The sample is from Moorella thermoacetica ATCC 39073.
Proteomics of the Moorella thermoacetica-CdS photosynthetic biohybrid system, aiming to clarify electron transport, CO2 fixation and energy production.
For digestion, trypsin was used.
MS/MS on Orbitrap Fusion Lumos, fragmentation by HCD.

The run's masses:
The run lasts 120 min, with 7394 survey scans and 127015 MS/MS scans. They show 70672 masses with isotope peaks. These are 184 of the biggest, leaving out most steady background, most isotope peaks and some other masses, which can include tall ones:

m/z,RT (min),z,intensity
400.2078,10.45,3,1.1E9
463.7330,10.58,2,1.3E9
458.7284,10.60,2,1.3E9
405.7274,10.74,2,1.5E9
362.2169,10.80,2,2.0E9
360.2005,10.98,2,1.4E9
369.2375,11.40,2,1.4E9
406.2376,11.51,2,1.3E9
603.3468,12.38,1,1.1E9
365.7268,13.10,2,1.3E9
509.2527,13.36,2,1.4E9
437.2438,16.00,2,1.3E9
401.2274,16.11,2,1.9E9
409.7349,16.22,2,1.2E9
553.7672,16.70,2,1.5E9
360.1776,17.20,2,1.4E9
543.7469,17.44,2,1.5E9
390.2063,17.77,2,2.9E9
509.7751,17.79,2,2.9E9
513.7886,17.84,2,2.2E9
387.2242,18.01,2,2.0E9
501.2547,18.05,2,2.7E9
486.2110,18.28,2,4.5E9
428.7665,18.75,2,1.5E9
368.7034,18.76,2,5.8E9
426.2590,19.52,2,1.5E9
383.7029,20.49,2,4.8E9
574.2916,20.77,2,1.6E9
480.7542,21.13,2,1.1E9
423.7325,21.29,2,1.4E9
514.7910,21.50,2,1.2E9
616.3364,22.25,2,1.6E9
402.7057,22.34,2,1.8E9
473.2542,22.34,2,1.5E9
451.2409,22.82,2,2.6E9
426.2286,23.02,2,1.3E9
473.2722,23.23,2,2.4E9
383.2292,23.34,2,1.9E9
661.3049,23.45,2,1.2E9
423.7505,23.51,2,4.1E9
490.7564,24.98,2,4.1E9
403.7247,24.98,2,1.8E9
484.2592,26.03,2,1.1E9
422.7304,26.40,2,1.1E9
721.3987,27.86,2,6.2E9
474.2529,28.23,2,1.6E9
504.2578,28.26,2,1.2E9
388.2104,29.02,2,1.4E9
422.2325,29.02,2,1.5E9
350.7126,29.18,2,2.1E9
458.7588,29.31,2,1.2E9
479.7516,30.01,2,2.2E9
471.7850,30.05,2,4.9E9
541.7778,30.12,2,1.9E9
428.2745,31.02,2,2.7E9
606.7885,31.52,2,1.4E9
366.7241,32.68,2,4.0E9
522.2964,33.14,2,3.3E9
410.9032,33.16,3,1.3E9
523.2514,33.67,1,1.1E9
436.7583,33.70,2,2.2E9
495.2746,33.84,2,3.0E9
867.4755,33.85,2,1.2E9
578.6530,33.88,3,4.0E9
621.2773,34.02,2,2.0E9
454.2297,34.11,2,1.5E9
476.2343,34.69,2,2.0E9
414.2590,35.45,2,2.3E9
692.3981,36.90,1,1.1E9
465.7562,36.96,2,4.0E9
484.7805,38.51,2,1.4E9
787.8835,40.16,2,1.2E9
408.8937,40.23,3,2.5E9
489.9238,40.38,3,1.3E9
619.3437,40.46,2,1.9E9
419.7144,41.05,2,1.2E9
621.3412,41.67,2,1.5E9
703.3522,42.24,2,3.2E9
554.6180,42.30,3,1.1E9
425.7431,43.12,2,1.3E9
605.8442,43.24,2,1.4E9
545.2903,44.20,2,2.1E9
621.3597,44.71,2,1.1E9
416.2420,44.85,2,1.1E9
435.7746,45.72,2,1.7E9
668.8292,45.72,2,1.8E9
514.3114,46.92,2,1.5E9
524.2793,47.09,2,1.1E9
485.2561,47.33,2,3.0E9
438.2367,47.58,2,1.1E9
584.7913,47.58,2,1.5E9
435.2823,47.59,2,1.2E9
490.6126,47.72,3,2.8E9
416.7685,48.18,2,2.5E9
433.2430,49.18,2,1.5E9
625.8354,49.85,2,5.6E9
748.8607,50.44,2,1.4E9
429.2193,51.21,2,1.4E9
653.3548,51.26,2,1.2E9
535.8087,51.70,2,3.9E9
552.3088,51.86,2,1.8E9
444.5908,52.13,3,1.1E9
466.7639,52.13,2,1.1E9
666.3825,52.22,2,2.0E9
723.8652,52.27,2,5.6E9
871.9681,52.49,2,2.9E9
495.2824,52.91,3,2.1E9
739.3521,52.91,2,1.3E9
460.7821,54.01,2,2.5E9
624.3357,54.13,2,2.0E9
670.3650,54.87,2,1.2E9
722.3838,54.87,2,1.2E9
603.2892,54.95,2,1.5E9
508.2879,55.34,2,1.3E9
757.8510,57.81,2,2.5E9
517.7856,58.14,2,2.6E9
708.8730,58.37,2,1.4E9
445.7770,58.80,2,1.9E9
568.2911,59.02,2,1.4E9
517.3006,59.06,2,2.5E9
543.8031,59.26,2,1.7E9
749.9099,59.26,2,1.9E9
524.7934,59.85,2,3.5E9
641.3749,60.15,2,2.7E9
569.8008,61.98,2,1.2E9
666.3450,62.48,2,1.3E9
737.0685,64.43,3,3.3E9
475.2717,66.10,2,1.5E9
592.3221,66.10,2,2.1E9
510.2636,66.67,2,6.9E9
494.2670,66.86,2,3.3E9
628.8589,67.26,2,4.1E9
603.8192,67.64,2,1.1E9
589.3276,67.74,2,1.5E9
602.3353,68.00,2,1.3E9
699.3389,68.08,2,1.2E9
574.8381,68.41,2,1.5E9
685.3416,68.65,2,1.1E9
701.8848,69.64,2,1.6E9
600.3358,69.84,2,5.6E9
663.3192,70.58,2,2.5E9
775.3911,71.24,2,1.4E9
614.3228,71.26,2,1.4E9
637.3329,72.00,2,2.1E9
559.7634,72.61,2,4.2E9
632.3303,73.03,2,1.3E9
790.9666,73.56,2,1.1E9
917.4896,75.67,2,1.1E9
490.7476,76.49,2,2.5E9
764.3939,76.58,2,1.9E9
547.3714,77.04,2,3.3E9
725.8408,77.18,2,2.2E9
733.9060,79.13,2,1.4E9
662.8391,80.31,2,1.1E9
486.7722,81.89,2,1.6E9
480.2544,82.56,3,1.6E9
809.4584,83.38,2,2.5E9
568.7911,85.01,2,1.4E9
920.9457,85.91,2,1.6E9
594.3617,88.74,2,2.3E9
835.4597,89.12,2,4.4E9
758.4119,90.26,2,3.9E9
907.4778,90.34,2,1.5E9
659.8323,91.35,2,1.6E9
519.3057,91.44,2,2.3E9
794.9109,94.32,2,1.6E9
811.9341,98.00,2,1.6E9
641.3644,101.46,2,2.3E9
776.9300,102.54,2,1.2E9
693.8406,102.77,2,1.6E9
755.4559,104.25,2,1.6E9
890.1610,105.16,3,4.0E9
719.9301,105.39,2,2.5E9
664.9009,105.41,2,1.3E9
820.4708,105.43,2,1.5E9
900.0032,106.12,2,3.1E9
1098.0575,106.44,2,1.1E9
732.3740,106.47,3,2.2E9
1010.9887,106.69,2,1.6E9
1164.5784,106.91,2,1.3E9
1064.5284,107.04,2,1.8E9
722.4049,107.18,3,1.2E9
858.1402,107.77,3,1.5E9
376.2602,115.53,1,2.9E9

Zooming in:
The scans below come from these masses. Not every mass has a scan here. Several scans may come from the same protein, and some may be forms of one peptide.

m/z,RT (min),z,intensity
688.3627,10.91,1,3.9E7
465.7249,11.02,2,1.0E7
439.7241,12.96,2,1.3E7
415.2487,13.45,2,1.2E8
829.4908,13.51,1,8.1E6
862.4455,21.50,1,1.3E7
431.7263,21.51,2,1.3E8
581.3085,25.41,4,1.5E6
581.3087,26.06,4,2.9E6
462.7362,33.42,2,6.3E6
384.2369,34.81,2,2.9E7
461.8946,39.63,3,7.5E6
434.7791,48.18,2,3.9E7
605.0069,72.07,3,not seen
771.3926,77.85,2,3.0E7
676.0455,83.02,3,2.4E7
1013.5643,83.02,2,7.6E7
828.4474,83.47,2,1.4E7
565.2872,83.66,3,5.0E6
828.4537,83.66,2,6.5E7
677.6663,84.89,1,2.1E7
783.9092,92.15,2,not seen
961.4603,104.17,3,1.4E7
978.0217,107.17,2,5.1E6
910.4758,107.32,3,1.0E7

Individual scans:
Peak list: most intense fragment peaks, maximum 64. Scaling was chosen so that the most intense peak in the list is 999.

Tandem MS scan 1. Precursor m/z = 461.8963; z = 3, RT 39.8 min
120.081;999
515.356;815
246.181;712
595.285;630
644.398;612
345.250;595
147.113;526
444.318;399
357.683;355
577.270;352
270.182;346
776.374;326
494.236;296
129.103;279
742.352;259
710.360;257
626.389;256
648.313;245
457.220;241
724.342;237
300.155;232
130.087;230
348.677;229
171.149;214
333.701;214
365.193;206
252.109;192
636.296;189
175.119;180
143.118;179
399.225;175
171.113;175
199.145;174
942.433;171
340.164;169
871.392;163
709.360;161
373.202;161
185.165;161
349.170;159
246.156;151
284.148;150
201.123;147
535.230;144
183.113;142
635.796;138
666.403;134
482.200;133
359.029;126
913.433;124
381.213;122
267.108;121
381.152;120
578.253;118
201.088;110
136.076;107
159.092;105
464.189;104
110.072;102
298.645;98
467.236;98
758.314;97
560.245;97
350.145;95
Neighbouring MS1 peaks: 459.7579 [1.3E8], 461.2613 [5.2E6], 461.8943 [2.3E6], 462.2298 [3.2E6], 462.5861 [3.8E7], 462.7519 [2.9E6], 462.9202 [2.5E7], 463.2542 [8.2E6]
Interpreted peaks:
175.119,y(1)+
246.156,y(2)+
535.230,y(4)+
648.313,y(5)+
776.374,y(6)+
913.433,y(7)+
457.220,y(7)++
635.796,y(10)++
201.123,a(2)+
110.072,imm(H)
636.296,y(10)++ isotope
Peptide call: LDELHQLC[Carbamidomethyl]EAR
Match confidence: high
Source protein: 4-hydroxy-tetrahydrodipicolinate reductase (dapB, Q2RJL2)
Likely interfering peptide: LNHETFEAVVVK [z=3] - y(1)+ 147.113, y(2)+ 246.181, y(3)+ 345.250, b(3)+ 365.193, y(4)+ 444.318, b(4)+ 494.236, y(5)+ 515.356, b(5)+ 595.285, y(6)+ 644.398, b(6)+ 742.352, b(7)+ 871.392, b(8)+ 942.433

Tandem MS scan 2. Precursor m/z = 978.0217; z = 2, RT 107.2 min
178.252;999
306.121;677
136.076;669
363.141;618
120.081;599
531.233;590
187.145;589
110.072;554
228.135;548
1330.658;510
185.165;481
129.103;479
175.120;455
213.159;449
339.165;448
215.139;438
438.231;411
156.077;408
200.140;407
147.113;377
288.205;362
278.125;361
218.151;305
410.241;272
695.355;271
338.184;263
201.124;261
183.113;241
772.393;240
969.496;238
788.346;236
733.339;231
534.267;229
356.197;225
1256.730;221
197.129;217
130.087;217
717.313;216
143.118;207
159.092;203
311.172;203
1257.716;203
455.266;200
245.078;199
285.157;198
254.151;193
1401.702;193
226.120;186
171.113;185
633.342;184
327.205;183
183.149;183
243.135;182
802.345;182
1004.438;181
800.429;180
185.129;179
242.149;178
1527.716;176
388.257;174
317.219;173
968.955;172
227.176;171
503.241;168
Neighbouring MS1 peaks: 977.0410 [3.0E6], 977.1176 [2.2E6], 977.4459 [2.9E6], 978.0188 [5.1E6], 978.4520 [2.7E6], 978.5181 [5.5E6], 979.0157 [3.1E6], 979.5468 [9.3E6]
Interpreted peaks:
156.077,y(1)+
531.233,y(4)+
772.393,y(7)+
1330.658,y(12)+
1401.702,y(13)+
800.429,y(15)++
228.135,b(2)+
285.157,b(3)+
356.197,b(4)+
455.266,b(5)+
338.184,b(4)-H2O+
339.165,b(4)-NH3+
438.231,b(5)-NH3+
200.140,a(2)+
969.496,precursor-NH3++
242.149,int LGA
327.205,int VGAV
110.072,imm(H)
120.081,imm(F)
Peptide call: QVGAVVAPNFSLGAILMMH
Match confidence: very high
Source protein: 4-hydroxy-tetrahydrodipicolinate reductase (dapB, Q2RJL2)

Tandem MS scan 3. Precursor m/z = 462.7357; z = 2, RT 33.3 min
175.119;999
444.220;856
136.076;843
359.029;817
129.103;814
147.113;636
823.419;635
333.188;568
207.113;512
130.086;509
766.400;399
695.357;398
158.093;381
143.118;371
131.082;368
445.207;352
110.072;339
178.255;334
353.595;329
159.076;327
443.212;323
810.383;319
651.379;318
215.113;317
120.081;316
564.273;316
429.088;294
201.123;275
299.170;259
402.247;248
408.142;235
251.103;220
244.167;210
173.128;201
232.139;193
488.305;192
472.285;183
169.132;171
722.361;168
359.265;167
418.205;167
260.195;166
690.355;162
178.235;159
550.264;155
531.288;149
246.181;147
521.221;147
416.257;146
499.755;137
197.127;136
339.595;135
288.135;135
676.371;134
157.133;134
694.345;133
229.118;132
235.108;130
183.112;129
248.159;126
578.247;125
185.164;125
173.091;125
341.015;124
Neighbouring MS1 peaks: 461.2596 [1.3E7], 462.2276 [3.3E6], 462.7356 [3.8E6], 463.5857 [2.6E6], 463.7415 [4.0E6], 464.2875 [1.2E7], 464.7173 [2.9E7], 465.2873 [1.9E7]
Interpreted peaks:
147.113,y(1)+
246.181,y(2)+
359.265,y(3)+
488.305,y(4)+
651.379,y(5)+
766.400,y(6)+
823.419,y(7)+
159.076,b(2)+
129.103,y(1)-H2O+
130.086,y(1)-NH3+
131.082,a(2)+
408.142,int DYE
521.221,int DYEL
136.076,imm(Y)
Peptide call: TGDYELVK
Match confidence: very high
Source protein: KHG/KDPG aldolase (kdgA, A0A1D7X7E5, Neomoorella thermoacetica)

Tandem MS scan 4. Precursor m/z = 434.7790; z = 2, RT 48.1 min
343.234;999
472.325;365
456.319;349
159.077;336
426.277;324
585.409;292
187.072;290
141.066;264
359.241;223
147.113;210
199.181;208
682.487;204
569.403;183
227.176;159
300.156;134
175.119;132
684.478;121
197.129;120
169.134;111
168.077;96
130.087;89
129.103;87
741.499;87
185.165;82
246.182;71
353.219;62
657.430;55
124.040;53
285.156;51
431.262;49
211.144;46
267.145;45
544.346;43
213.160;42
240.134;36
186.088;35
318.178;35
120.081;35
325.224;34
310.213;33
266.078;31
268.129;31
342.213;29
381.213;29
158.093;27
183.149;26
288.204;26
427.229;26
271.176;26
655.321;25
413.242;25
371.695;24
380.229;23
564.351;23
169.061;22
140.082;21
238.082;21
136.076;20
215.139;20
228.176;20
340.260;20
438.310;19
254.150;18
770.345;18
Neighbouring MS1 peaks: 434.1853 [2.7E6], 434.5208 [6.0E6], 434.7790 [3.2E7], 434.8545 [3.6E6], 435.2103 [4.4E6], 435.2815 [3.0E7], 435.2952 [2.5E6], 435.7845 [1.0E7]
Interpreted peaks:
147.113,y(1)+
246.182,y(2)+
343.234,y(3)+
456.319,y(4)+
569.403,y(5)+
682.487,y(6)+
187.072,b(2)+
300.156,b(3)+
413.242,b(4)+
129.103,y(1)-H2O+
130.087,y(1)-NH3+
325.224,y(3)-H2O+
438.310,y(4)-H2O+
169.061,b(2)-H2O+
159.077,a(2)+
169.134,int PV-CO
183.149,int IP-CO
197.129,int PV
199.181,int LI-CO
211.144,int IP
227.176,int LI
310.213,int IPV
340.260,int LII
Peptide call: GELIIPVK
Match confidence: very high
Source protein: Anaerobic dimethyl sulfoxide reductase, A subunit, DmsA/YnfE (Moth_1386, Q2RIP0)
Likely interfering peptide: QGVIIALR [z=2] - y(1)+ 175.119, b(2)+ 186.088, b(3)+ 285.156, y(2)+ 288.204, y(3)+ 359.241, y(4)+ 472.325, y(5)+ 585.409, y(6)+ 684.478, y(7)+ 741.499

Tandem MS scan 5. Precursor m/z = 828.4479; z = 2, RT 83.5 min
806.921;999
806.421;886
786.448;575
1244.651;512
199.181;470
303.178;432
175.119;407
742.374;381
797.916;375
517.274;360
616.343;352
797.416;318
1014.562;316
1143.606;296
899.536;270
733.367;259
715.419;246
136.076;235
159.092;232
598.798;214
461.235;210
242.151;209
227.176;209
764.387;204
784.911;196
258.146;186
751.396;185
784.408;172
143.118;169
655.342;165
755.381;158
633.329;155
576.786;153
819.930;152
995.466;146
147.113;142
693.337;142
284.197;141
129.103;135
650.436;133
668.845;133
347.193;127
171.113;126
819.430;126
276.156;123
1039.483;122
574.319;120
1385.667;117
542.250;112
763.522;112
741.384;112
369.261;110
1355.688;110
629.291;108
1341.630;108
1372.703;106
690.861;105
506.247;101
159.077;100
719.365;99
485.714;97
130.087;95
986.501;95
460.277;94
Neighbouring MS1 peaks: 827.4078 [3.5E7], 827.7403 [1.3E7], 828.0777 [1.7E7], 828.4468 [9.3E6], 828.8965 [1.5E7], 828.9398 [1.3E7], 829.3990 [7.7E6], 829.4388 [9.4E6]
Interpreted peaks:
175.119,y(1)+
517.274,y(5)+
616.343,y(6)+
786.448,y(8)+
899.536,y(9)+
1014.562,y(10)+
1143.606,y(11)+
1244.651,y(12)+
1372.703,y(13)+
171.113,b(2)+
284.197,b(3)+
1355.688,y(13)-NH3+
143.118,a(2)+
Peptide call: GLLQTEDIAVVGAVDR
Match confidence: high
Source protein: 4-hydroxy-tetrahydrodipicolinate reductase (dapB, Q2RJL2)

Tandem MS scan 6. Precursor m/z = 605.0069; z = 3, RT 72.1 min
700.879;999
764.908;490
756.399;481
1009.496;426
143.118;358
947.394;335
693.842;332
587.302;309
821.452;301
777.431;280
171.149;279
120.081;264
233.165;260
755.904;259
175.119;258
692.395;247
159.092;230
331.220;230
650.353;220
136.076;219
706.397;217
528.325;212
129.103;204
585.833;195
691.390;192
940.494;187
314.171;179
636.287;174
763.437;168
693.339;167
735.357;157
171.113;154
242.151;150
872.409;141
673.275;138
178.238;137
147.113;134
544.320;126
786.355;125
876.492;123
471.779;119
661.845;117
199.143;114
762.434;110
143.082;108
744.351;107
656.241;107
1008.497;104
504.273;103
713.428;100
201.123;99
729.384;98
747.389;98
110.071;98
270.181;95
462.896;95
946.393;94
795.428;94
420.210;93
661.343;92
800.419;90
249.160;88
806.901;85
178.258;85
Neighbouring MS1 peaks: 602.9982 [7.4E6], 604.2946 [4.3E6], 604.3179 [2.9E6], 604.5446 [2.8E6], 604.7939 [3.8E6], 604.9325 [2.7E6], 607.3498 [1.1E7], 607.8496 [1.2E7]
Interpreted peaks:
175.119,y(1)+
331.220,y(2)+
471.779,y(9)++
528.325,y(10)++
585.833,y(11)++
650.353,y(12)++
700.879,y(13)++
764.908,y(14)++
821.452,y(15)++
171.113,b(2)+
755.904,y(14)-H2O++
756.399,y(14)-NH3++
143.118,a(2)+
270.181,int AVV
Peptide call: GLLQTEDIAVVGAVDRR isolated at M+1
Match confidence: very high
Source protein: 4-hydroxy-tetrahydrodipicolinate reductase (dapB, Q2RJL2)

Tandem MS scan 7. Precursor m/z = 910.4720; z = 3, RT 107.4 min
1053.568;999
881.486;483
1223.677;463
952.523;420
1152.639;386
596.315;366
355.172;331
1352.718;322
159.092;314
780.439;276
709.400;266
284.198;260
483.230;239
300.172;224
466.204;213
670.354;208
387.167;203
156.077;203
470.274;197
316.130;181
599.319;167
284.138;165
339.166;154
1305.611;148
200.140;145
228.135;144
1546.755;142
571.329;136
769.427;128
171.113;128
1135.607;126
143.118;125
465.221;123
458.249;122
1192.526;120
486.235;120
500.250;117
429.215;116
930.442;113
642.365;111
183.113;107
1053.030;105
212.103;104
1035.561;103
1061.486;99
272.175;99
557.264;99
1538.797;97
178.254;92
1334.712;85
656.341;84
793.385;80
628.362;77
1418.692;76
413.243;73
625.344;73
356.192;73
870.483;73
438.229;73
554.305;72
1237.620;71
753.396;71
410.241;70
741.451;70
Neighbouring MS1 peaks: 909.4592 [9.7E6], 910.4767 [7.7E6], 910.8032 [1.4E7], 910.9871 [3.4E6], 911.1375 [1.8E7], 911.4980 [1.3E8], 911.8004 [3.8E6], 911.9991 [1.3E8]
Compared with scan 2, this peptide measures about 774.37 Da heavier. Shared peaks include that scan's b(2)+ and b(4)+. Moved by the same mass: scan 2's y(1)+ to 930.442 (y(8)+ here), y(4)+ to 1305.611 (y(11)+ here), y(7)+ to 1546.755 (y(14)+ here).
Interpreted peaks:
793.385,y(7)+
930.442,y(8)+
1061.486,y(9)+
1192.526,y(10)+
1305.611,y(11)+
1418.692,y(12)+
1546.755,y(14)+
1053.030,y(19)++
228.135,b(2)+
356.192,b(4)+
429.215,y(4)-NH3+
557.264,y(5)-H2O+
339.166,b(4)-NH3+
200.140,a(2)+
Peptide call: QVGAVVAPNFSLGAILMMHFAEEAAR
Match confidence: high
Source protein: 4-hydroxy-tetrahydrodipicolinate reductase (dapB, Q2RJL2)

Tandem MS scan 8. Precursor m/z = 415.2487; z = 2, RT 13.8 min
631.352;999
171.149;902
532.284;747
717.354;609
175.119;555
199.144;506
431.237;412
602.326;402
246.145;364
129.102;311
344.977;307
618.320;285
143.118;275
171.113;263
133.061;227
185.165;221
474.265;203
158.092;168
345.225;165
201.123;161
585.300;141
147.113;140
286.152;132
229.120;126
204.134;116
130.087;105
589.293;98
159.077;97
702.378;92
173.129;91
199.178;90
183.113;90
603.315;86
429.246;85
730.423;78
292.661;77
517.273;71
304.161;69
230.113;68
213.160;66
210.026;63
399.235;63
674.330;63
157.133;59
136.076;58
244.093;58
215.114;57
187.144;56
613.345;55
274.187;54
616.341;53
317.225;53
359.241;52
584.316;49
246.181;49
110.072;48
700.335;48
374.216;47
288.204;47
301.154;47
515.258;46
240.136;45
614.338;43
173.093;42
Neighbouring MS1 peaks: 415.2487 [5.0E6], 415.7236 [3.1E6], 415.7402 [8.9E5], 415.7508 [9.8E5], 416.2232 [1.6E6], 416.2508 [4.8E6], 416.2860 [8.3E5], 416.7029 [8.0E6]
Interpreted peaks:
175.119,y(1)+
374.216,y(4)+
431.237,y(5)+
532.284,y(6)+
631.352,y(7)+
730.423,y(8)+
199.144,b(2)+
158.092,y(1)-NH3+
215.114,y(2)-NH3+
286.152,y(3)-NH3+
515.258,y(6)-NH3+
613.345,y(7)-H2O+
171.149,a(2)+
159.077,int TG
173.129,int VT-CO
183.113,int VT-H2O
201.123,int VT
230.113,int TGA
301.154,int TGAA
Peptide call: VVVTGAAGR
Match confidence: very high
Source protein: 4-hydroxy-tetrahydrodipicolinate reductase (dapB, Q2RJL2)

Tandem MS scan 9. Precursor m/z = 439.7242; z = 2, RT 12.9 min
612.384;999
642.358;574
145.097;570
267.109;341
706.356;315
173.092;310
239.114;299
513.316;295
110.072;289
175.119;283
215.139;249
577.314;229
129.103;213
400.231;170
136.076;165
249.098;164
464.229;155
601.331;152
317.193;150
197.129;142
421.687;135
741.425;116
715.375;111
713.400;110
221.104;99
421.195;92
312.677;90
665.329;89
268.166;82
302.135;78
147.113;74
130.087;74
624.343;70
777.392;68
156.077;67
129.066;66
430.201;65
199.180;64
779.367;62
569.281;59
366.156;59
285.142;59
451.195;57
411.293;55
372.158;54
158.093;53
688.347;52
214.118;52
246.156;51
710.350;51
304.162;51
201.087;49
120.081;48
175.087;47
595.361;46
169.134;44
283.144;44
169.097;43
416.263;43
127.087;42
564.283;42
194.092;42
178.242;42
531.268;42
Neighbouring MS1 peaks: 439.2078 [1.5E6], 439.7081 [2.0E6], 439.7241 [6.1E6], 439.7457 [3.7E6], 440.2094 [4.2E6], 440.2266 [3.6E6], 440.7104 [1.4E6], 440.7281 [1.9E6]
Interpreted peaks:
175.119,y(1)+
246.156,y(2)+
317.193,y(3)+
464.229,y(4)+
577.314,y(5)+
706.356,y(6)+
777.392,y(7)+
173.092,b(2)+
302.135,b(3)+
158.093,y(1)-NH3+
400.231,y(4)-CH4SO+
513.316,y(5)-CH4SO+
642.358,y(6)-CH4SO+
688.347,y(6)-H2O+
713.400,y(7)-CH4SO+
145.097,a(2)+
Peptide call: TAELM[Oxidation]AAR
Match confidence: very high
Source protein: 4-hydroxy-tetrahydrodipicolinate reductase (dapB, Q2RJL2)

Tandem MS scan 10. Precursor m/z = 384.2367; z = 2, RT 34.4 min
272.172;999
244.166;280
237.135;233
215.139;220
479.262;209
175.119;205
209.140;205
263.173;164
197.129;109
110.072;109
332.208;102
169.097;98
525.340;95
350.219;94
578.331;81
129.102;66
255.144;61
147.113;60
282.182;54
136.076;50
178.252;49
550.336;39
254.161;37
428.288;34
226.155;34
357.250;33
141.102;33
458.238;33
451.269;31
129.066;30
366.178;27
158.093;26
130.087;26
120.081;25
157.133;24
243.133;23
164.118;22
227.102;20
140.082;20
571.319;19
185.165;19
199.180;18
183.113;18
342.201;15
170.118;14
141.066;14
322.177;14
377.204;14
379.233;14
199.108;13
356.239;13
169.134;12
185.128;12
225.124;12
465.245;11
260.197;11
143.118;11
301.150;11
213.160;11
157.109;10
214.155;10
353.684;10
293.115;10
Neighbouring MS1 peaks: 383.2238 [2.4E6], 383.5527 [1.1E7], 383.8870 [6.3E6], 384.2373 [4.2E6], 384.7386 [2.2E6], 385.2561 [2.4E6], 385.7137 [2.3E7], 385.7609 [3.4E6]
Interpreted peaks:
147.113,y(1)+
244.166,y(2)+
357.250,y(3)+
428.288,y(4)+
525.340,y(5)+
263.173,y(5)++
243.133,b(2)+
129.102,y(1)-H2O+
130.087,y(1)-NH3+
226.155,y(2)-H2O+
225.124,b(2)-H2O+
322.177,b(3)-H2O+
215.139,a(2)+
282.182,int IPA
379.233,int PAIP
Peptide call: EIPAIPK
Match confidence: very high
Source protein: Anaerobic dimethyl sulfoxide reductase, A subunit, DmsA/YnfE (Moth_1386, Q2RIP0)

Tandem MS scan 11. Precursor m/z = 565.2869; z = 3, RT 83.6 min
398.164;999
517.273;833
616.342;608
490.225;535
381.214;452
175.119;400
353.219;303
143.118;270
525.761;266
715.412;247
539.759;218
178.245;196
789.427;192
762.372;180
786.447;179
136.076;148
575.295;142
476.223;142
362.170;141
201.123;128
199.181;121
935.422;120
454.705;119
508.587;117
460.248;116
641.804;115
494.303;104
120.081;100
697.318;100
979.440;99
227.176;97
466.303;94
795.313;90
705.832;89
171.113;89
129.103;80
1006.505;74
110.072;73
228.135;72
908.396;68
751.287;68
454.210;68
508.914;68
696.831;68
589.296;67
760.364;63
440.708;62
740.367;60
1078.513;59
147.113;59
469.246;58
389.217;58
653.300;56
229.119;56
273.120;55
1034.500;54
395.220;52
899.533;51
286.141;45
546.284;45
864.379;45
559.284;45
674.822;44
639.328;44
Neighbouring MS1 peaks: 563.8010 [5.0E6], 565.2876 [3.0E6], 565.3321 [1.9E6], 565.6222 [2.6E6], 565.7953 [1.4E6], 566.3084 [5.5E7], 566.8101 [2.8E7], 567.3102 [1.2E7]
Compared with scan 5, the neutral mass is about 37.96 Da heavier. Shared peaks include scan 5's b(2)+, y(1)+, y(5)+, y(6)+, y(8)+ and y(9)+.
Interpreted peaks:
175.119,y(1)+
389.217,y(3)+
460.248,y(4)+
517.273,y(5)+
616.342,y(6)+
715.412,y(7)+
786.447,y(8)+
899.533,y(9)+
641.804,y(12)++
705.832,y(13)++
762.372,y(14)++
508.587,y(14)+++
546.284,y(15)+++
171.113,b(2)+
795.313,b(7)+
908.396,b(8)+
979.440,b(9)+
1078.513,b(10)+
273.120,y(2)-NH3+
696.831,y(13)-H2O++
697.318,y(13)-NH3++
143.118,a(2)+
559.284,precursor-H2O+++
228.135,int VGA
286.141,int AVD
Peptide call: GLLQTEDIAVVGAVDR, carrying a calcium ion in place of two protons (+37.947 Da) at an undetermined site
Match confidence: high
Source protein: 4-hydroxy-tetrahydrodipicolinate reductase (dapB, Q2RJL2)

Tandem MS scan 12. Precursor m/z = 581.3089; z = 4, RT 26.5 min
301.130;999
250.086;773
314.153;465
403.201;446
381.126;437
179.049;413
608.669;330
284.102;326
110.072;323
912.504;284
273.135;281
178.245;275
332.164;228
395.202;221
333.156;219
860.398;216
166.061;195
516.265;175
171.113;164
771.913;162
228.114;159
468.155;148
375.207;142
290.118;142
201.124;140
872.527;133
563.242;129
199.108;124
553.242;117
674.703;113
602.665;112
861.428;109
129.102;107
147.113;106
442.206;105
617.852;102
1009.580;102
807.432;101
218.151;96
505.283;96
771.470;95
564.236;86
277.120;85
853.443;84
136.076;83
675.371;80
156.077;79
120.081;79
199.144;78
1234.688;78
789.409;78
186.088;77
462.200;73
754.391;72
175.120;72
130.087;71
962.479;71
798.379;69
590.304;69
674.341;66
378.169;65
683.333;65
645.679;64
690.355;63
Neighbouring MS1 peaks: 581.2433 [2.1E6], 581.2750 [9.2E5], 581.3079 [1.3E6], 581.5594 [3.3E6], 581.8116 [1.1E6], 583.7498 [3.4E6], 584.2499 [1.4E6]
Interpreted peaks:
147.113,y(1)+
218.151,y(2)+
771.470,y(7)+
872.527,y(8)+
1009.580,y(9)+
1234.688,y(11)+
617.852,y(11)++
771.913,y(14)++
807.432,y(15)++
912.504,y(17)++
608.669,y(17)+++
674.703,y(19)+++
301.130,b(2)+
129.102,y(1)-H2O+
130.087,y(1)-NH3+
201.124,y(2)-NH3+
273.135,a(2)+
590.304,int PLAHGN
110.072,imm(H)
136.076,imm(Y)
Peptide call: YHPTPLAHGNPQHTNLVQVAK
Match confidence: very high
Source protein: Anaerobic dimethyl sulfoxide reductase, A subunit, DmsA/YnfE (Moth_1386, Q2RIP0)

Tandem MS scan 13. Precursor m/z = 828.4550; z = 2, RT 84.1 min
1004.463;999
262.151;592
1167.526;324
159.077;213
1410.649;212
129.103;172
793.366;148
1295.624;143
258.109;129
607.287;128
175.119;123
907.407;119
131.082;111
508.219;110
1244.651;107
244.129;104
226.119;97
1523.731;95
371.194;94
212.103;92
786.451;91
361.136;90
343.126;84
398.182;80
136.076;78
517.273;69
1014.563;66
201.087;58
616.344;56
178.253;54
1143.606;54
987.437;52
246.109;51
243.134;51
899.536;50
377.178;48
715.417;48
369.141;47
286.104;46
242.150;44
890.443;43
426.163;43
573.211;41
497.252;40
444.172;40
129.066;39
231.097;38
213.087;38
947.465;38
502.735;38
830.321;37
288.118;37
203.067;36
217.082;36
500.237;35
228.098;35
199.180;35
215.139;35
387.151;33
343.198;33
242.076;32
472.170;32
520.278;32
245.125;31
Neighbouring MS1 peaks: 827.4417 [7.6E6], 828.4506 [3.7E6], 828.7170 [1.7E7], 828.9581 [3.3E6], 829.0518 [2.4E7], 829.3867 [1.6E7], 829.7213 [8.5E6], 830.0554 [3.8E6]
Same precursor as scan 5. The peaks in common include that scan's y(1)+, y(5)+, y(6)+, y(8)+, y(9)+, y(10)+, y(11)+ and y(12)+.
Interpreted peaks:
175.119,y(1)+
517.273,y(5)+
616.344,y(6)+
715.417,y(7)+
786.451,y(8)+
899.536,y(9)+
1014.563,y(10)+
1143.606,y(11)+
1244.651,y(12)+
Peptide call: GLLQTEDIAVVGAVDR
Match confidence: high
Source protein: 4-hydroxy-tetrahydrodipicolinate reductase (dapB, Q2RJL2)

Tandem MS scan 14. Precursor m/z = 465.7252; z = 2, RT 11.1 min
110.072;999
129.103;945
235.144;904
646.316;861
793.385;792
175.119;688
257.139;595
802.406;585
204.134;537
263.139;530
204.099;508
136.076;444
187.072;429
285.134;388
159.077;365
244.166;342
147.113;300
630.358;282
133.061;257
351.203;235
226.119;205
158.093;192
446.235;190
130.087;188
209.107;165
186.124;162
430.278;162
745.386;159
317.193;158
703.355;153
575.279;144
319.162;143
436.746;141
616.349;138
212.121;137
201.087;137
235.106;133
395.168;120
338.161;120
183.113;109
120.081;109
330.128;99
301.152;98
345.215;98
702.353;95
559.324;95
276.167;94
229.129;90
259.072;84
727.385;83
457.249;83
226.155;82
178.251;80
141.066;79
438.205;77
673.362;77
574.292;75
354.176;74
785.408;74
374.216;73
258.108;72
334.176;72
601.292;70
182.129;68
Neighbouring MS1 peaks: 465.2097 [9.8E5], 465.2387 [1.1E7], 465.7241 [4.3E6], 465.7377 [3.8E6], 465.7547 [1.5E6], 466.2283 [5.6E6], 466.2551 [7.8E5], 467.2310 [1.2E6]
Interpreted peaks:
175.119,y(1)+
317.193,y(3)+
446.235,y(4)+
575.279,y(5)+
646.316,y(6)+
793.385,y(7)+
285.134,b(2)+
158.093,y(1)-NH3+
229.129,y(2)-NH3+
338.161,b(3)-H2O+
257.139,a(2)+
330.128,int AEE
110.072,imm(H)
120.081,imm(F)
Peptide call: HFAEEAAR
Match confidence: very high
Source protein: 4-hydroxy-tetrahydrodipicolinate reductase (dapB, Q2RJL2)

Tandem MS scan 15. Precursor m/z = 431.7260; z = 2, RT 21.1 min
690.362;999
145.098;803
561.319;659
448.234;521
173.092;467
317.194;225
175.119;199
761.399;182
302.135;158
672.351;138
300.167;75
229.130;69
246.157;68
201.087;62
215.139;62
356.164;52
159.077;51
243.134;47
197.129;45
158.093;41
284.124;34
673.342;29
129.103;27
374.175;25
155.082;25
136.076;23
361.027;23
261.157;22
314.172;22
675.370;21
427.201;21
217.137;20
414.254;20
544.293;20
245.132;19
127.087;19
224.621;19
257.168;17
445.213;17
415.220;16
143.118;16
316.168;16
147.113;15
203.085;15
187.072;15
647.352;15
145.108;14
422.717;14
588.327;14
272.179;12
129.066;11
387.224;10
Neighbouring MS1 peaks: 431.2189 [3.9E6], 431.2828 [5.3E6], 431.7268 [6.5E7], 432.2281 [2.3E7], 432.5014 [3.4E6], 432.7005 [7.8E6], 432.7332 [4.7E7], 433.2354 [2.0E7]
Against scan 9, the neutral mass is about 16.00 Da lighter. Recurring here: that scan's b(2)+, b(3)+, y(1)+, y(2)+ and y(3)+. Shifted by that mass: that scan's y(4)+ to 448.234, y(5)+ to 561.319, y(6)+ to 690.362, y(7)+ to 761.399.
Interpreted peaks:
175.119,y(1)+
246.157,y(2)+
317.194,y(3)+
448.234,y(4)+
224.621,y(4)++
561.319,y(5)+
690.362,y(6)+
761.399,y(7)+
173.092,b(2)+
302.135,b(3)+
415.220,b(4)+
158.093,y(1)-NH3+
229.130,y(2)-NH3+
300.167,y(3)-NH3+
544.293,y(5)-NH3+
672.351,y(6)-H2O+
673.342,y(6)-NH3+
155.082,b(2)-H2O+
284.124,b(3)-H2O+
145.098,a(2)+
387.224,a(4)+
422.717,precursor-H2O++
201.087,int AE
203.085,int MA
215.139,int EL-CO
217.137,int LM-CO
243.134,int EL
245.132,int LM
314.172,int AEL
316.168,int LMA
356.164,int ELM-H2O
374.175,int ELM
445.213,int AELM
Peptide call: TAELMAAR
Match confidence: very high
Source protein: 4-hydroxy-tetrahydrodipicolinate reductase (dapB, Q2RJL2)

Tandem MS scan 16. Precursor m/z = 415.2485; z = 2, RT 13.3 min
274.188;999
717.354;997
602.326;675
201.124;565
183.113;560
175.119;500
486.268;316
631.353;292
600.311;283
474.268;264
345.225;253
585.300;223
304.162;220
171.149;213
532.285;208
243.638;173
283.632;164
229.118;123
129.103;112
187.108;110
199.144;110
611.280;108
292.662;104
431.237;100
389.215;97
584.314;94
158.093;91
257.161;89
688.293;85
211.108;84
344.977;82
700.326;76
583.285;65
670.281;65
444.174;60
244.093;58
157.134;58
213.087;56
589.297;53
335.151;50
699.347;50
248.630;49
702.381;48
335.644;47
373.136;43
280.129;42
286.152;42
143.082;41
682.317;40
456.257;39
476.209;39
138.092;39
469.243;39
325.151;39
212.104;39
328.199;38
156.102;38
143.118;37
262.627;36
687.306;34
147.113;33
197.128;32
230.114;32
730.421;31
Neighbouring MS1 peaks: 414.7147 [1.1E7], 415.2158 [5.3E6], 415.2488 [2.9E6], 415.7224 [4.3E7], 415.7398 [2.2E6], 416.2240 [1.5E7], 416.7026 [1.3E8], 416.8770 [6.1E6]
The same precursor as scan 8 and at about the same time. Recurring here: scan 8's b(2)+, y(1)+, y(5)+, y(6)+, y(7)+ and y(8)+.
Interpreted peaks:
175.119,y(1)+
431.237,y(5)+
532.285,y(6)+
631.353,y(7)+
730.421,y(8)+
199.144,b(2)+
158.093,y(1)-NH3+
286.152,y(3)-NH3+
171.149,a(2)+
Peptide call: VVVTGAAGR
Match confidence: very high
Source protein: 4-hydroxy-tetrahydrodipicolinate reductase (dapB, Q2RJL2)

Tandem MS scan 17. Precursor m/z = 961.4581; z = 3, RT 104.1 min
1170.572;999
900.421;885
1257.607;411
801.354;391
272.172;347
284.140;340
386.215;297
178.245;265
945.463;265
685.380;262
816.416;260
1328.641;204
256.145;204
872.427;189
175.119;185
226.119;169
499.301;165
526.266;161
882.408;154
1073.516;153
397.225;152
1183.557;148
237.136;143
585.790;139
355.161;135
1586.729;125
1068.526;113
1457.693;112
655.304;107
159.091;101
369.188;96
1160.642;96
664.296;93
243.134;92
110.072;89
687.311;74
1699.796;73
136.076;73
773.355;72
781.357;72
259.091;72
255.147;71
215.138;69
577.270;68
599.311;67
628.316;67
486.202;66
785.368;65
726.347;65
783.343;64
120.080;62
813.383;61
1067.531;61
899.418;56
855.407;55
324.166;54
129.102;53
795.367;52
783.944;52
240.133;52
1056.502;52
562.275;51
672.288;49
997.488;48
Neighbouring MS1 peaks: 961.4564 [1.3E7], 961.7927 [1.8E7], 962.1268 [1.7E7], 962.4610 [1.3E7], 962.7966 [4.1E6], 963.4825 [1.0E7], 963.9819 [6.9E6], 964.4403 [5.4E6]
Interpreted peaks:
175.119,y(1)+
272.172,y(2)+
386.215,y(3)+
499.301,y(4)+
685.380,y(5)+
816.416,y(6)+
945.463,y(7)+
1073.516,y(8)+
1170.572,y(9)+
585.790,y(9)++
1257.607,y(10)+
1328.641,y(11)+
1457.693,y(12)+
1586.729,y(13)+
1699.796,y(14)+
237.136,b(2)+
324.166,b(3)+
687.311,b(6)+
801.354,b(7)+
900.421,b(8)+
1183.557,b(10)+
813.383,b(14)++
255.147,y(2)-NH3+
369.188,y(3)-NH3+
1056.502,y(8)-NH3+
783.343,b(7)-H2O+
882.408,b(8)-H2O+
773.355,a(7)+
872.427,a(8)+
215.138,int LE-CO
226.119,int PQ
243.134,int LE
256.145,int PW-CO
259.091,int EE
284.140,int PW
355.161,int PQE
397.225,int PWL
486.202,int PQEM
526.266,int PWLE
726.347,int PWLEEA
785.368,int PQEMWI
110.072,imm(H)
120.080,imm(F)
159.091,imm(W)
Peptide call: VHSTFDNVPWLEEASPQEMWINPR
Match confidence: very high
Source protein: Anaerobic dimethyl sulfoxide reductase, A subunit, DmsA/YnfE (Moth_1386, Q2RIP0)

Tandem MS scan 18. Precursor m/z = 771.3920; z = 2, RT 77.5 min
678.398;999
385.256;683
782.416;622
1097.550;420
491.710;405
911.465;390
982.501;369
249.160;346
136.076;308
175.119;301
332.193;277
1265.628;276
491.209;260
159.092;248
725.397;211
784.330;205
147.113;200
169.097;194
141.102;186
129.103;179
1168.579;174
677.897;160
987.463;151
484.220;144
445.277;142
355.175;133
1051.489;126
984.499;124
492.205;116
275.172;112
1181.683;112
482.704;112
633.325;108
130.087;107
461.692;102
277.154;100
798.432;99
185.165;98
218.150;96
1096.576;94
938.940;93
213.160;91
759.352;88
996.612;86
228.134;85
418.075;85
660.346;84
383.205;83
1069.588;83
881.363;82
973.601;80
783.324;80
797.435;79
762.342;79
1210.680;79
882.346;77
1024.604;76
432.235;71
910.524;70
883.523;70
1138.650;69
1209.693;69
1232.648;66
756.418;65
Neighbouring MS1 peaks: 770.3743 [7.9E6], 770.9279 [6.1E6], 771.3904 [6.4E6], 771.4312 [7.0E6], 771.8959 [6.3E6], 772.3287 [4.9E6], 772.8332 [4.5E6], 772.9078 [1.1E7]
Interpreted peaks:
175.119,y(1)+
385.256,y(3)+
725.397,y(6)+
782.416,y(7)+
911.465,y(8)+
1097.550,y(9)+
1168.579,y(10)+
1265.628,y(11)+
633.325,y(11)++
277.154,b(2)+
249.160,a(2)+
355.175,int PAW
484.220,int PAWE
136.076,imm(Y)
159.092,imm(W)
Peptide call: YIPAWEGPQDPLR
Match confidence: very high
Source protein: Anaerobic dimethyl sulfoxide reductase, A subunit, DmsA/YnfE (Moth_1386, Q2RIP0)

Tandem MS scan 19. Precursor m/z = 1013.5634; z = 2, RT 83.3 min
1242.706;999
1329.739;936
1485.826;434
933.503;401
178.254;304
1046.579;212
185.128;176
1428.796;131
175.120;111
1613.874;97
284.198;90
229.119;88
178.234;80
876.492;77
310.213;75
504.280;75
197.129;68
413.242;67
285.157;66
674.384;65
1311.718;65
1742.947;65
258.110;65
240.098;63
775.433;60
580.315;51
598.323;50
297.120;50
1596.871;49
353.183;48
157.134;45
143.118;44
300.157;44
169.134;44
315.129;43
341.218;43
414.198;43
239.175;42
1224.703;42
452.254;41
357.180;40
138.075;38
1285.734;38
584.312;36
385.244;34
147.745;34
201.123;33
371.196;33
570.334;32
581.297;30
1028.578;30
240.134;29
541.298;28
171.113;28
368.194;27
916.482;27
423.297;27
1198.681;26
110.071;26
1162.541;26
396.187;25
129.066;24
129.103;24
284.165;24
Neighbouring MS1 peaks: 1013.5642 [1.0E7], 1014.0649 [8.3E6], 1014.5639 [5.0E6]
Interpreted peaks:
175.120,y(1)+
504.280,y(4)+
674.384,y(6)+
775.433,y(7)+
876.492,y(8)+
933.503,y(9)+
1046.579,y(10)+
1242.706,y(12)+
1329.739,y(13)+
1428.796,y(14)+
1485.826,y(15)+
1613.874,y(16)+
1742.947,y(17)+
185.128,b(2)+
284.198,b(3)+
413.242,b(4)+
541.298,b(5)+
598.323,b(6)+
916.482,y(9)-NH3+
1028.578,y(10)-H2O+
1224.703,y(12)-H2O+
1311.718,y(13)-H2O+
1596.871,y(16)-NH3+
580.315,b(6)-H2O+
581.297,b(6)-NH3+
157.134,a(2)+
385.244,a(4)+
143.118,int AV-CO
169.134,int PV-CO
171.113,int AV
197.129,int PV
201.123,int IS
229.119,int VE
240.098,int EQ-H2O
258.110,int EQ
285.157,int QGV
297.120,int EQG-H2O
300.157,int AVE
310.213,int PVI
315.129,int EQG
357.180,int VEQ
414.198,int VEQG
Peptide call: LAVEQGVSPVIGTTGISLER
Match confidence: very high
Source protein: 4-hydroxy-tetrahydrodipicolinate reductase (dapB, Q2RJL2)

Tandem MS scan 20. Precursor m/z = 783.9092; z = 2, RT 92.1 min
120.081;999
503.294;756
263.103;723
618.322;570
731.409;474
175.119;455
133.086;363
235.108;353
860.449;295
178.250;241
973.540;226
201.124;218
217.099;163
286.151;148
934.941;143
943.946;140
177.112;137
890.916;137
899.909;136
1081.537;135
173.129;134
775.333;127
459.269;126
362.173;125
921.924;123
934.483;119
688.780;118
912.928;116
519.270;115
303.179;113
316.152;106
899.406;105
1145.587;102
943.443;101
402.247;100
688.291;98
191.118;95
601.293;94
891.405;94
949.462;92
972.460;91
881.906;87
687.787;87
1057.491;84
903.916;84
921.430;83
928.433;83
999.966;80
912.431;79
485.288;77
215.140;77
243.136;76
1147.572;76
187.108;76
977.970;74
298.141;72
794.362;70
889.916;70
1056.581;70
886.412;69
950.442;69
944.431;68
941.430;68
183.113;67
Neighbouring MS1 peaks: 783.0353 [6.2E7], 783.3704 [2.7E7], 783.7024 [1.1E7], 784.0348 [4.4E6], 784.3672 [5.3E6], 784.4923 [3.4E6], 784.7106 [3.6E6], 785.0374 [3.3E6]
Interpreted peaks: none made
Peptide call: unknown

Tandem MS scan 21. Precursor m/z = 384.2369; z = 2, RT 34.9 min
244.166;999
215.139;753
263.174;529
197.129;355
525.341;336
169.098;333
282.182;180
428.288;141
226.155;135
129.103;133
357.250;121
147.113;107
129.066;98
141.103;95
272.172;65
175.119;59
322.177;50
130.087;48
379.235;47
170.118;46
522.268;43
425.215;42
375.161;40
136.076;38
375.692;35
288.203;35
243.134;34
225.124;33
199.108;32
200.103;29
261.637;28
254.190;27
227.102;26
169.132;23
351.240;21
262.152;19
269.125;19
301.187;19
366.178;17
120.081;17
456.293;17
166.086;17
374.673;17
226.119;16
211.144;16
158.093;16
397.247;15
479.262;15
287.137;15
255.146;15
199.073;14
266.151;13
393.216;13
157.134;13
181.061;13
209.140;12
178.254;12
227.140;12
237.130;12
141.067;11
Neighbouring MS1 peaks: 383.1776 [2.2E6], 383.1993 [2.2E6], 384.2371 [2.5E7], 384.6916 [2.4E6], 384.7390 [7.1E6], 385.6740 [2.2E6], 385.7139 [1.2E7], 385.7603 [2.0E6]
The same precursor as scan 10 and at about the same time. The peaks in common include that scan's b(2)+, y(1)+, y(2)+, y(3)+, y(4)+, y(5)+ and y(5)++.
Interpreted peaks:
147.113,y(1)+
244.166,y(2)+
357.250,y(3)+
428.288,y(4)+
525.341,y(5)+
263.174,y(5)++
243.134,b(2)+
129.103,y(1)-H2O+
130.087,y(1)-NH3+
226.155,y(2)-H2O+
227.140,y(2)-NH3+
225.124,b(2)-H2O+
322.177,b(3)-H2O+
393.216,b(4)-H2O+
215.139,a(2)+
141.103,int PA-CO
169.098,int PA
211.144,int IP
282.182,int IPA
379.235,int PAIP
Peptide call: EIPAIPK
Match confidence: high
Source protein: Anaerobic dimethyl sulfoxide reductase, A subunit, DmsA/YnfE (Moth_1386, Q2RIP0)

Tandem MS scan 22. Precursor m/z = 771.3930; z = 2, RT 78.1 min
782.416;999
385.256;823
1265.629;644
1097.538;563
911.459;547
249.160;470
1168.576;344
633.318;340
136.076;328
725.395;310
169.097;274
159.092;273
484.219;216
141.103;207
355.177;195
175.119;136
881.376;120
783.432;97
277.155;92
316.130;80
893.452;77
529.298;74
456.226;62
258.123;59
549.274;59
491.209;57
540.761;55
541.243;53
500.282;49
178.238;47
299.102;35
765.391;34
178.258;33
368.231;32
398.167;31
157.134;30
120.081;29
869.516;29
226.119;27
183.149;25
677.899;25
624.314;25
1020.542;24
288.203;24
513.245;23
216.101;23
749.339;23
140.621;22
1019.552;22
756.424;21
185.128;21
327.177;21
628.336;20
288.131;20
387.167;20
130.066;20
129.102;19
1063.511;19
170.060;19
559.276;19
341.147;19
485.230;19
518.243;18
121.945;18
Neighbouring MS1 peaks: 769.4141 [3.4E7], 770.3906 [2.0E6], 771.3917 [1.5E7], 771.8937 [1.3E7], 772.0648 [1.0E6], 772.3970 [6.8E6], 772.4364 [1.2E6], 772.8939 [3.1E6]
Same precursor as scan 18. Recurring here: that scan's y(3)+, y(6)+, y(7)+, y(8)+, y(9)+, y(10)+, y(11)+ and y(11)++.
Interpreted peaks:
175.119,y(1)+
288.203,y(2)+
385.256,y(3)+
500.282,y(4)+
628.336,y(5)+
725.395,y(6)+
782.416,y(7)+
911.459,y(8)+
1097.538,y(9)+
549.274,y(9)++
1168.576,y(10)+
1265.629,y(11)+
633.318,y(11)++
277.155,b(2)+
368.231,y(3)-NH3+
765.391,y(7)-NH3+
893.452,y(8)-H2O+
540.761,y(9)-NH3++
624.314,y(11)-H2O++
249.160,a(2)+
141.103,int PA-CO
169.097,int PA
226.119,int PQ
258.123,int AW
316.130,int WE
341.147,int PQD
355.177,int PAW
387.167,int AWE
398.167,int GPQD
484.219,int PAWE
541.243,int PAWEG
136.076,imm(Y)
159.092,imm(W)
Peptide call: YIPAWEGPQDPLR
Match confidence: very high
Source protein: Anaerobic dimethyl sulfoxide reductase, A subunit, DmsA/YnfE (Moth_1386, Q2RIP0)

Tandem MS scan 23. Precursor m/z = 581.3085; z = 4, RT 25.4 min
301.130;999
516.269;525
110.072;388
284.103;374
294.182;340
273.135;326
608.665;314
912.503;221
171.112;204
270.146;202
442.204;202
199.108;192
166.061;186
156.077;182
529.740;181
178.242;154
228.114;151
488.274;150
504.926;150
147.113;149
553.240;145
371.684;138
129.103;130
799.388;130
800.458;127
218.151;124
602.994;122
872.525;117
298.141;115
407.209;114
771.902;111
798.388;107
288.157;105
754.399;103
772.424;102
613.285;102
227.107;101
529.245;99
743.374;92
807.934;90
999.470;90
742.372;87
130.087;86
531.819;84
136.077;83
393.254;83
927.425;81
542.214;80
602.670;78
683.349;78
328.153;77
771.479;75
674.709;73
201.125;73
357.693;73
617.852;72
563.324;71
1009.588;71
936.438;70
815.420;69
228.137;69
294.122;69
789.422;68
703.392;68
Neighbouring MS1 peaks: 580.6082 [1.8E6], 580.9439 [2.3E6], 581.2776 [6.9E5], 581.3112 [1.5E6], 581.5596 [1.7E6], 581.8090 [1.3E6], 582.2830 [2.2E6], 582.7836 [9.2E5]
Same precursor as scan 12. Recurring here: scan 12's y(7)+, y(8)+, y(9)+, y(11)++, y(14)++, y(17)++, y(17)+++ and y(19)+++.
Interpreted peaks:
147.113,y(1)+
218.151,y(2)+
771.479,y(7)+
872.525,y(8)+
1009.588,y(9)+
617.852,y(11)++
703.392,y(13)++
771.902,y(14)++
912.503,y(17)++
608.665,y(17)+++
674.709,y(19)+++
301.130,b(2)+
129.103,y(1)-H2O+
130.087,y(1)-NH3+
201.125,y(2)-NH3+
273.135,a(2)+
110.072,imm(H)
136.077,imm(Y)
Peptide call: YHPTPLAHGNPQHTNLVQVAK
Match confidence: very high
Source protein: Anaerobic dimethyl sulfoxide reductase, A subunit, DmsA/YnfE (Moth_1386, Q2RIP0)

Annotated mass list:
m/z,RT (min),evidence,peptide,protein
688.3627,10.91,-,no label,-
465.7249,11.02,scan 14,HFAEEAAR,dapB
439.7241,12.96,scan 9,TAELM[Oxidation]AAR,dapB
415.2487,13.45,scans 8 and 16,VVVTGAAGR,dapB
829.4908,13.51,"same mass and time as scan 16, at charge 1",VVVTGAAGR,dapB
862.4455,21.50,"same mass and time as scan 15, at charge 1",TAELMAAR,dapB
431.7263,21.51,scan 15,TAELMAAR,dapB
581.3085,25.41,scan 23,YHPTPLAHGNPQHTNLVQVAK,"Anaerobic dimethyl sulfoxide reductase, A subunit, DmsA/YnfE (Q2RIP0)"
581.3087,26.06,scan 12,YHPTPLAHGNPQHTNLVQVAK,"Anaerobic dimethyl sulfoxide reductase, A subunit, DmsA/YnfE (Q2RIP0)"
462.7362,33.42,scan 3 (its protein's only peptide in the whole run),TGDYELVK,kdgA (rests on one peptide)
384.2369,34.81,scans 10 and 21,EIPAIPK,"Anaerobic dimethyl sulfoxide reductase, A subunit, DmsA/YnfE (Q2RIP0)"
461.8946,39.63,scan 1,LDELHQLC[Carbamidomethyl]EAR,dapB
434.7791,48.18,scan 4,GELIIPVK,"Anaerobic dimethyl sulfoxide reductase, A subunit, DmsA/YnfE (Q2RIP0)"
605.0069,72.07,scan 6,GLLQTEDIAVVGAVDRR isolated at M+1,dapB
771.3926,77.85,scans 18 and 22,YIPAWEGPQDPLR,"Anaerobic dimethyl sulfoxide reductase, A subunit, DmsA/YnfE (Q2RIP0)"
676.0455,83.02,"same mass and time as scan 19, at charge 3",LAVEQGVSPVIGTTGISLER,dapB
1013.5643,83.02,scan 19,LAVEQGVSPVIGTTGISLER,dapB
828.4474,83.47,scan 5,GLLQTEDIAVVGAVDR,dapB
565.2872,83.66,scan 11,"GLLQTEDIAVVGAVDR, carrying a calcium ion in place of two protons (+37.947 Da) at an undetermined site",dapB
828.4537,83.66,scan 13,GLLQTEDIAVVGAVDR,dapB
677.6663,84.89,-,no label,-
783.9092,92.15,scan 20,no label,-
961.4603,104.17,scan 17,VHSTFDNVPWLEEASPQEMWINPR,"Anaerobic dimethyl sulfoxide reductase, A subunit, DmsA/YnfE (Q2RIP0)"
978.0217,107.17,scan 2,QVGAVVAPNFSLGAILMMH,dapB
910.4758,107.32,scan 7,QVGAVVAPNFSLGAILMMHFAEEAAR,dapB

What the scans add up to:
- Scans 1, 2, 5, 6, 7, 8, 9, 11, 13, 14, 15, 16 and 19: 9 peptides of 4-hydroxy-tetrahydrodipicolinate reductase (dapB, Q2RJL2). These scans cover residues 7-15, 23-39, 89-145 and 171-178 of its 267 residues.
- Scans 4, 10, 12, 17, 18, 21, 22 and 23: 5 peptides of Anaerobic dimethyl sulfoxide reductase, A subunit, DmsA/YnfE (Moth_1386, Q2RIP0). These scans cover residues 656-675, 691-714, 734-741 and 778-798 of its 799 residues.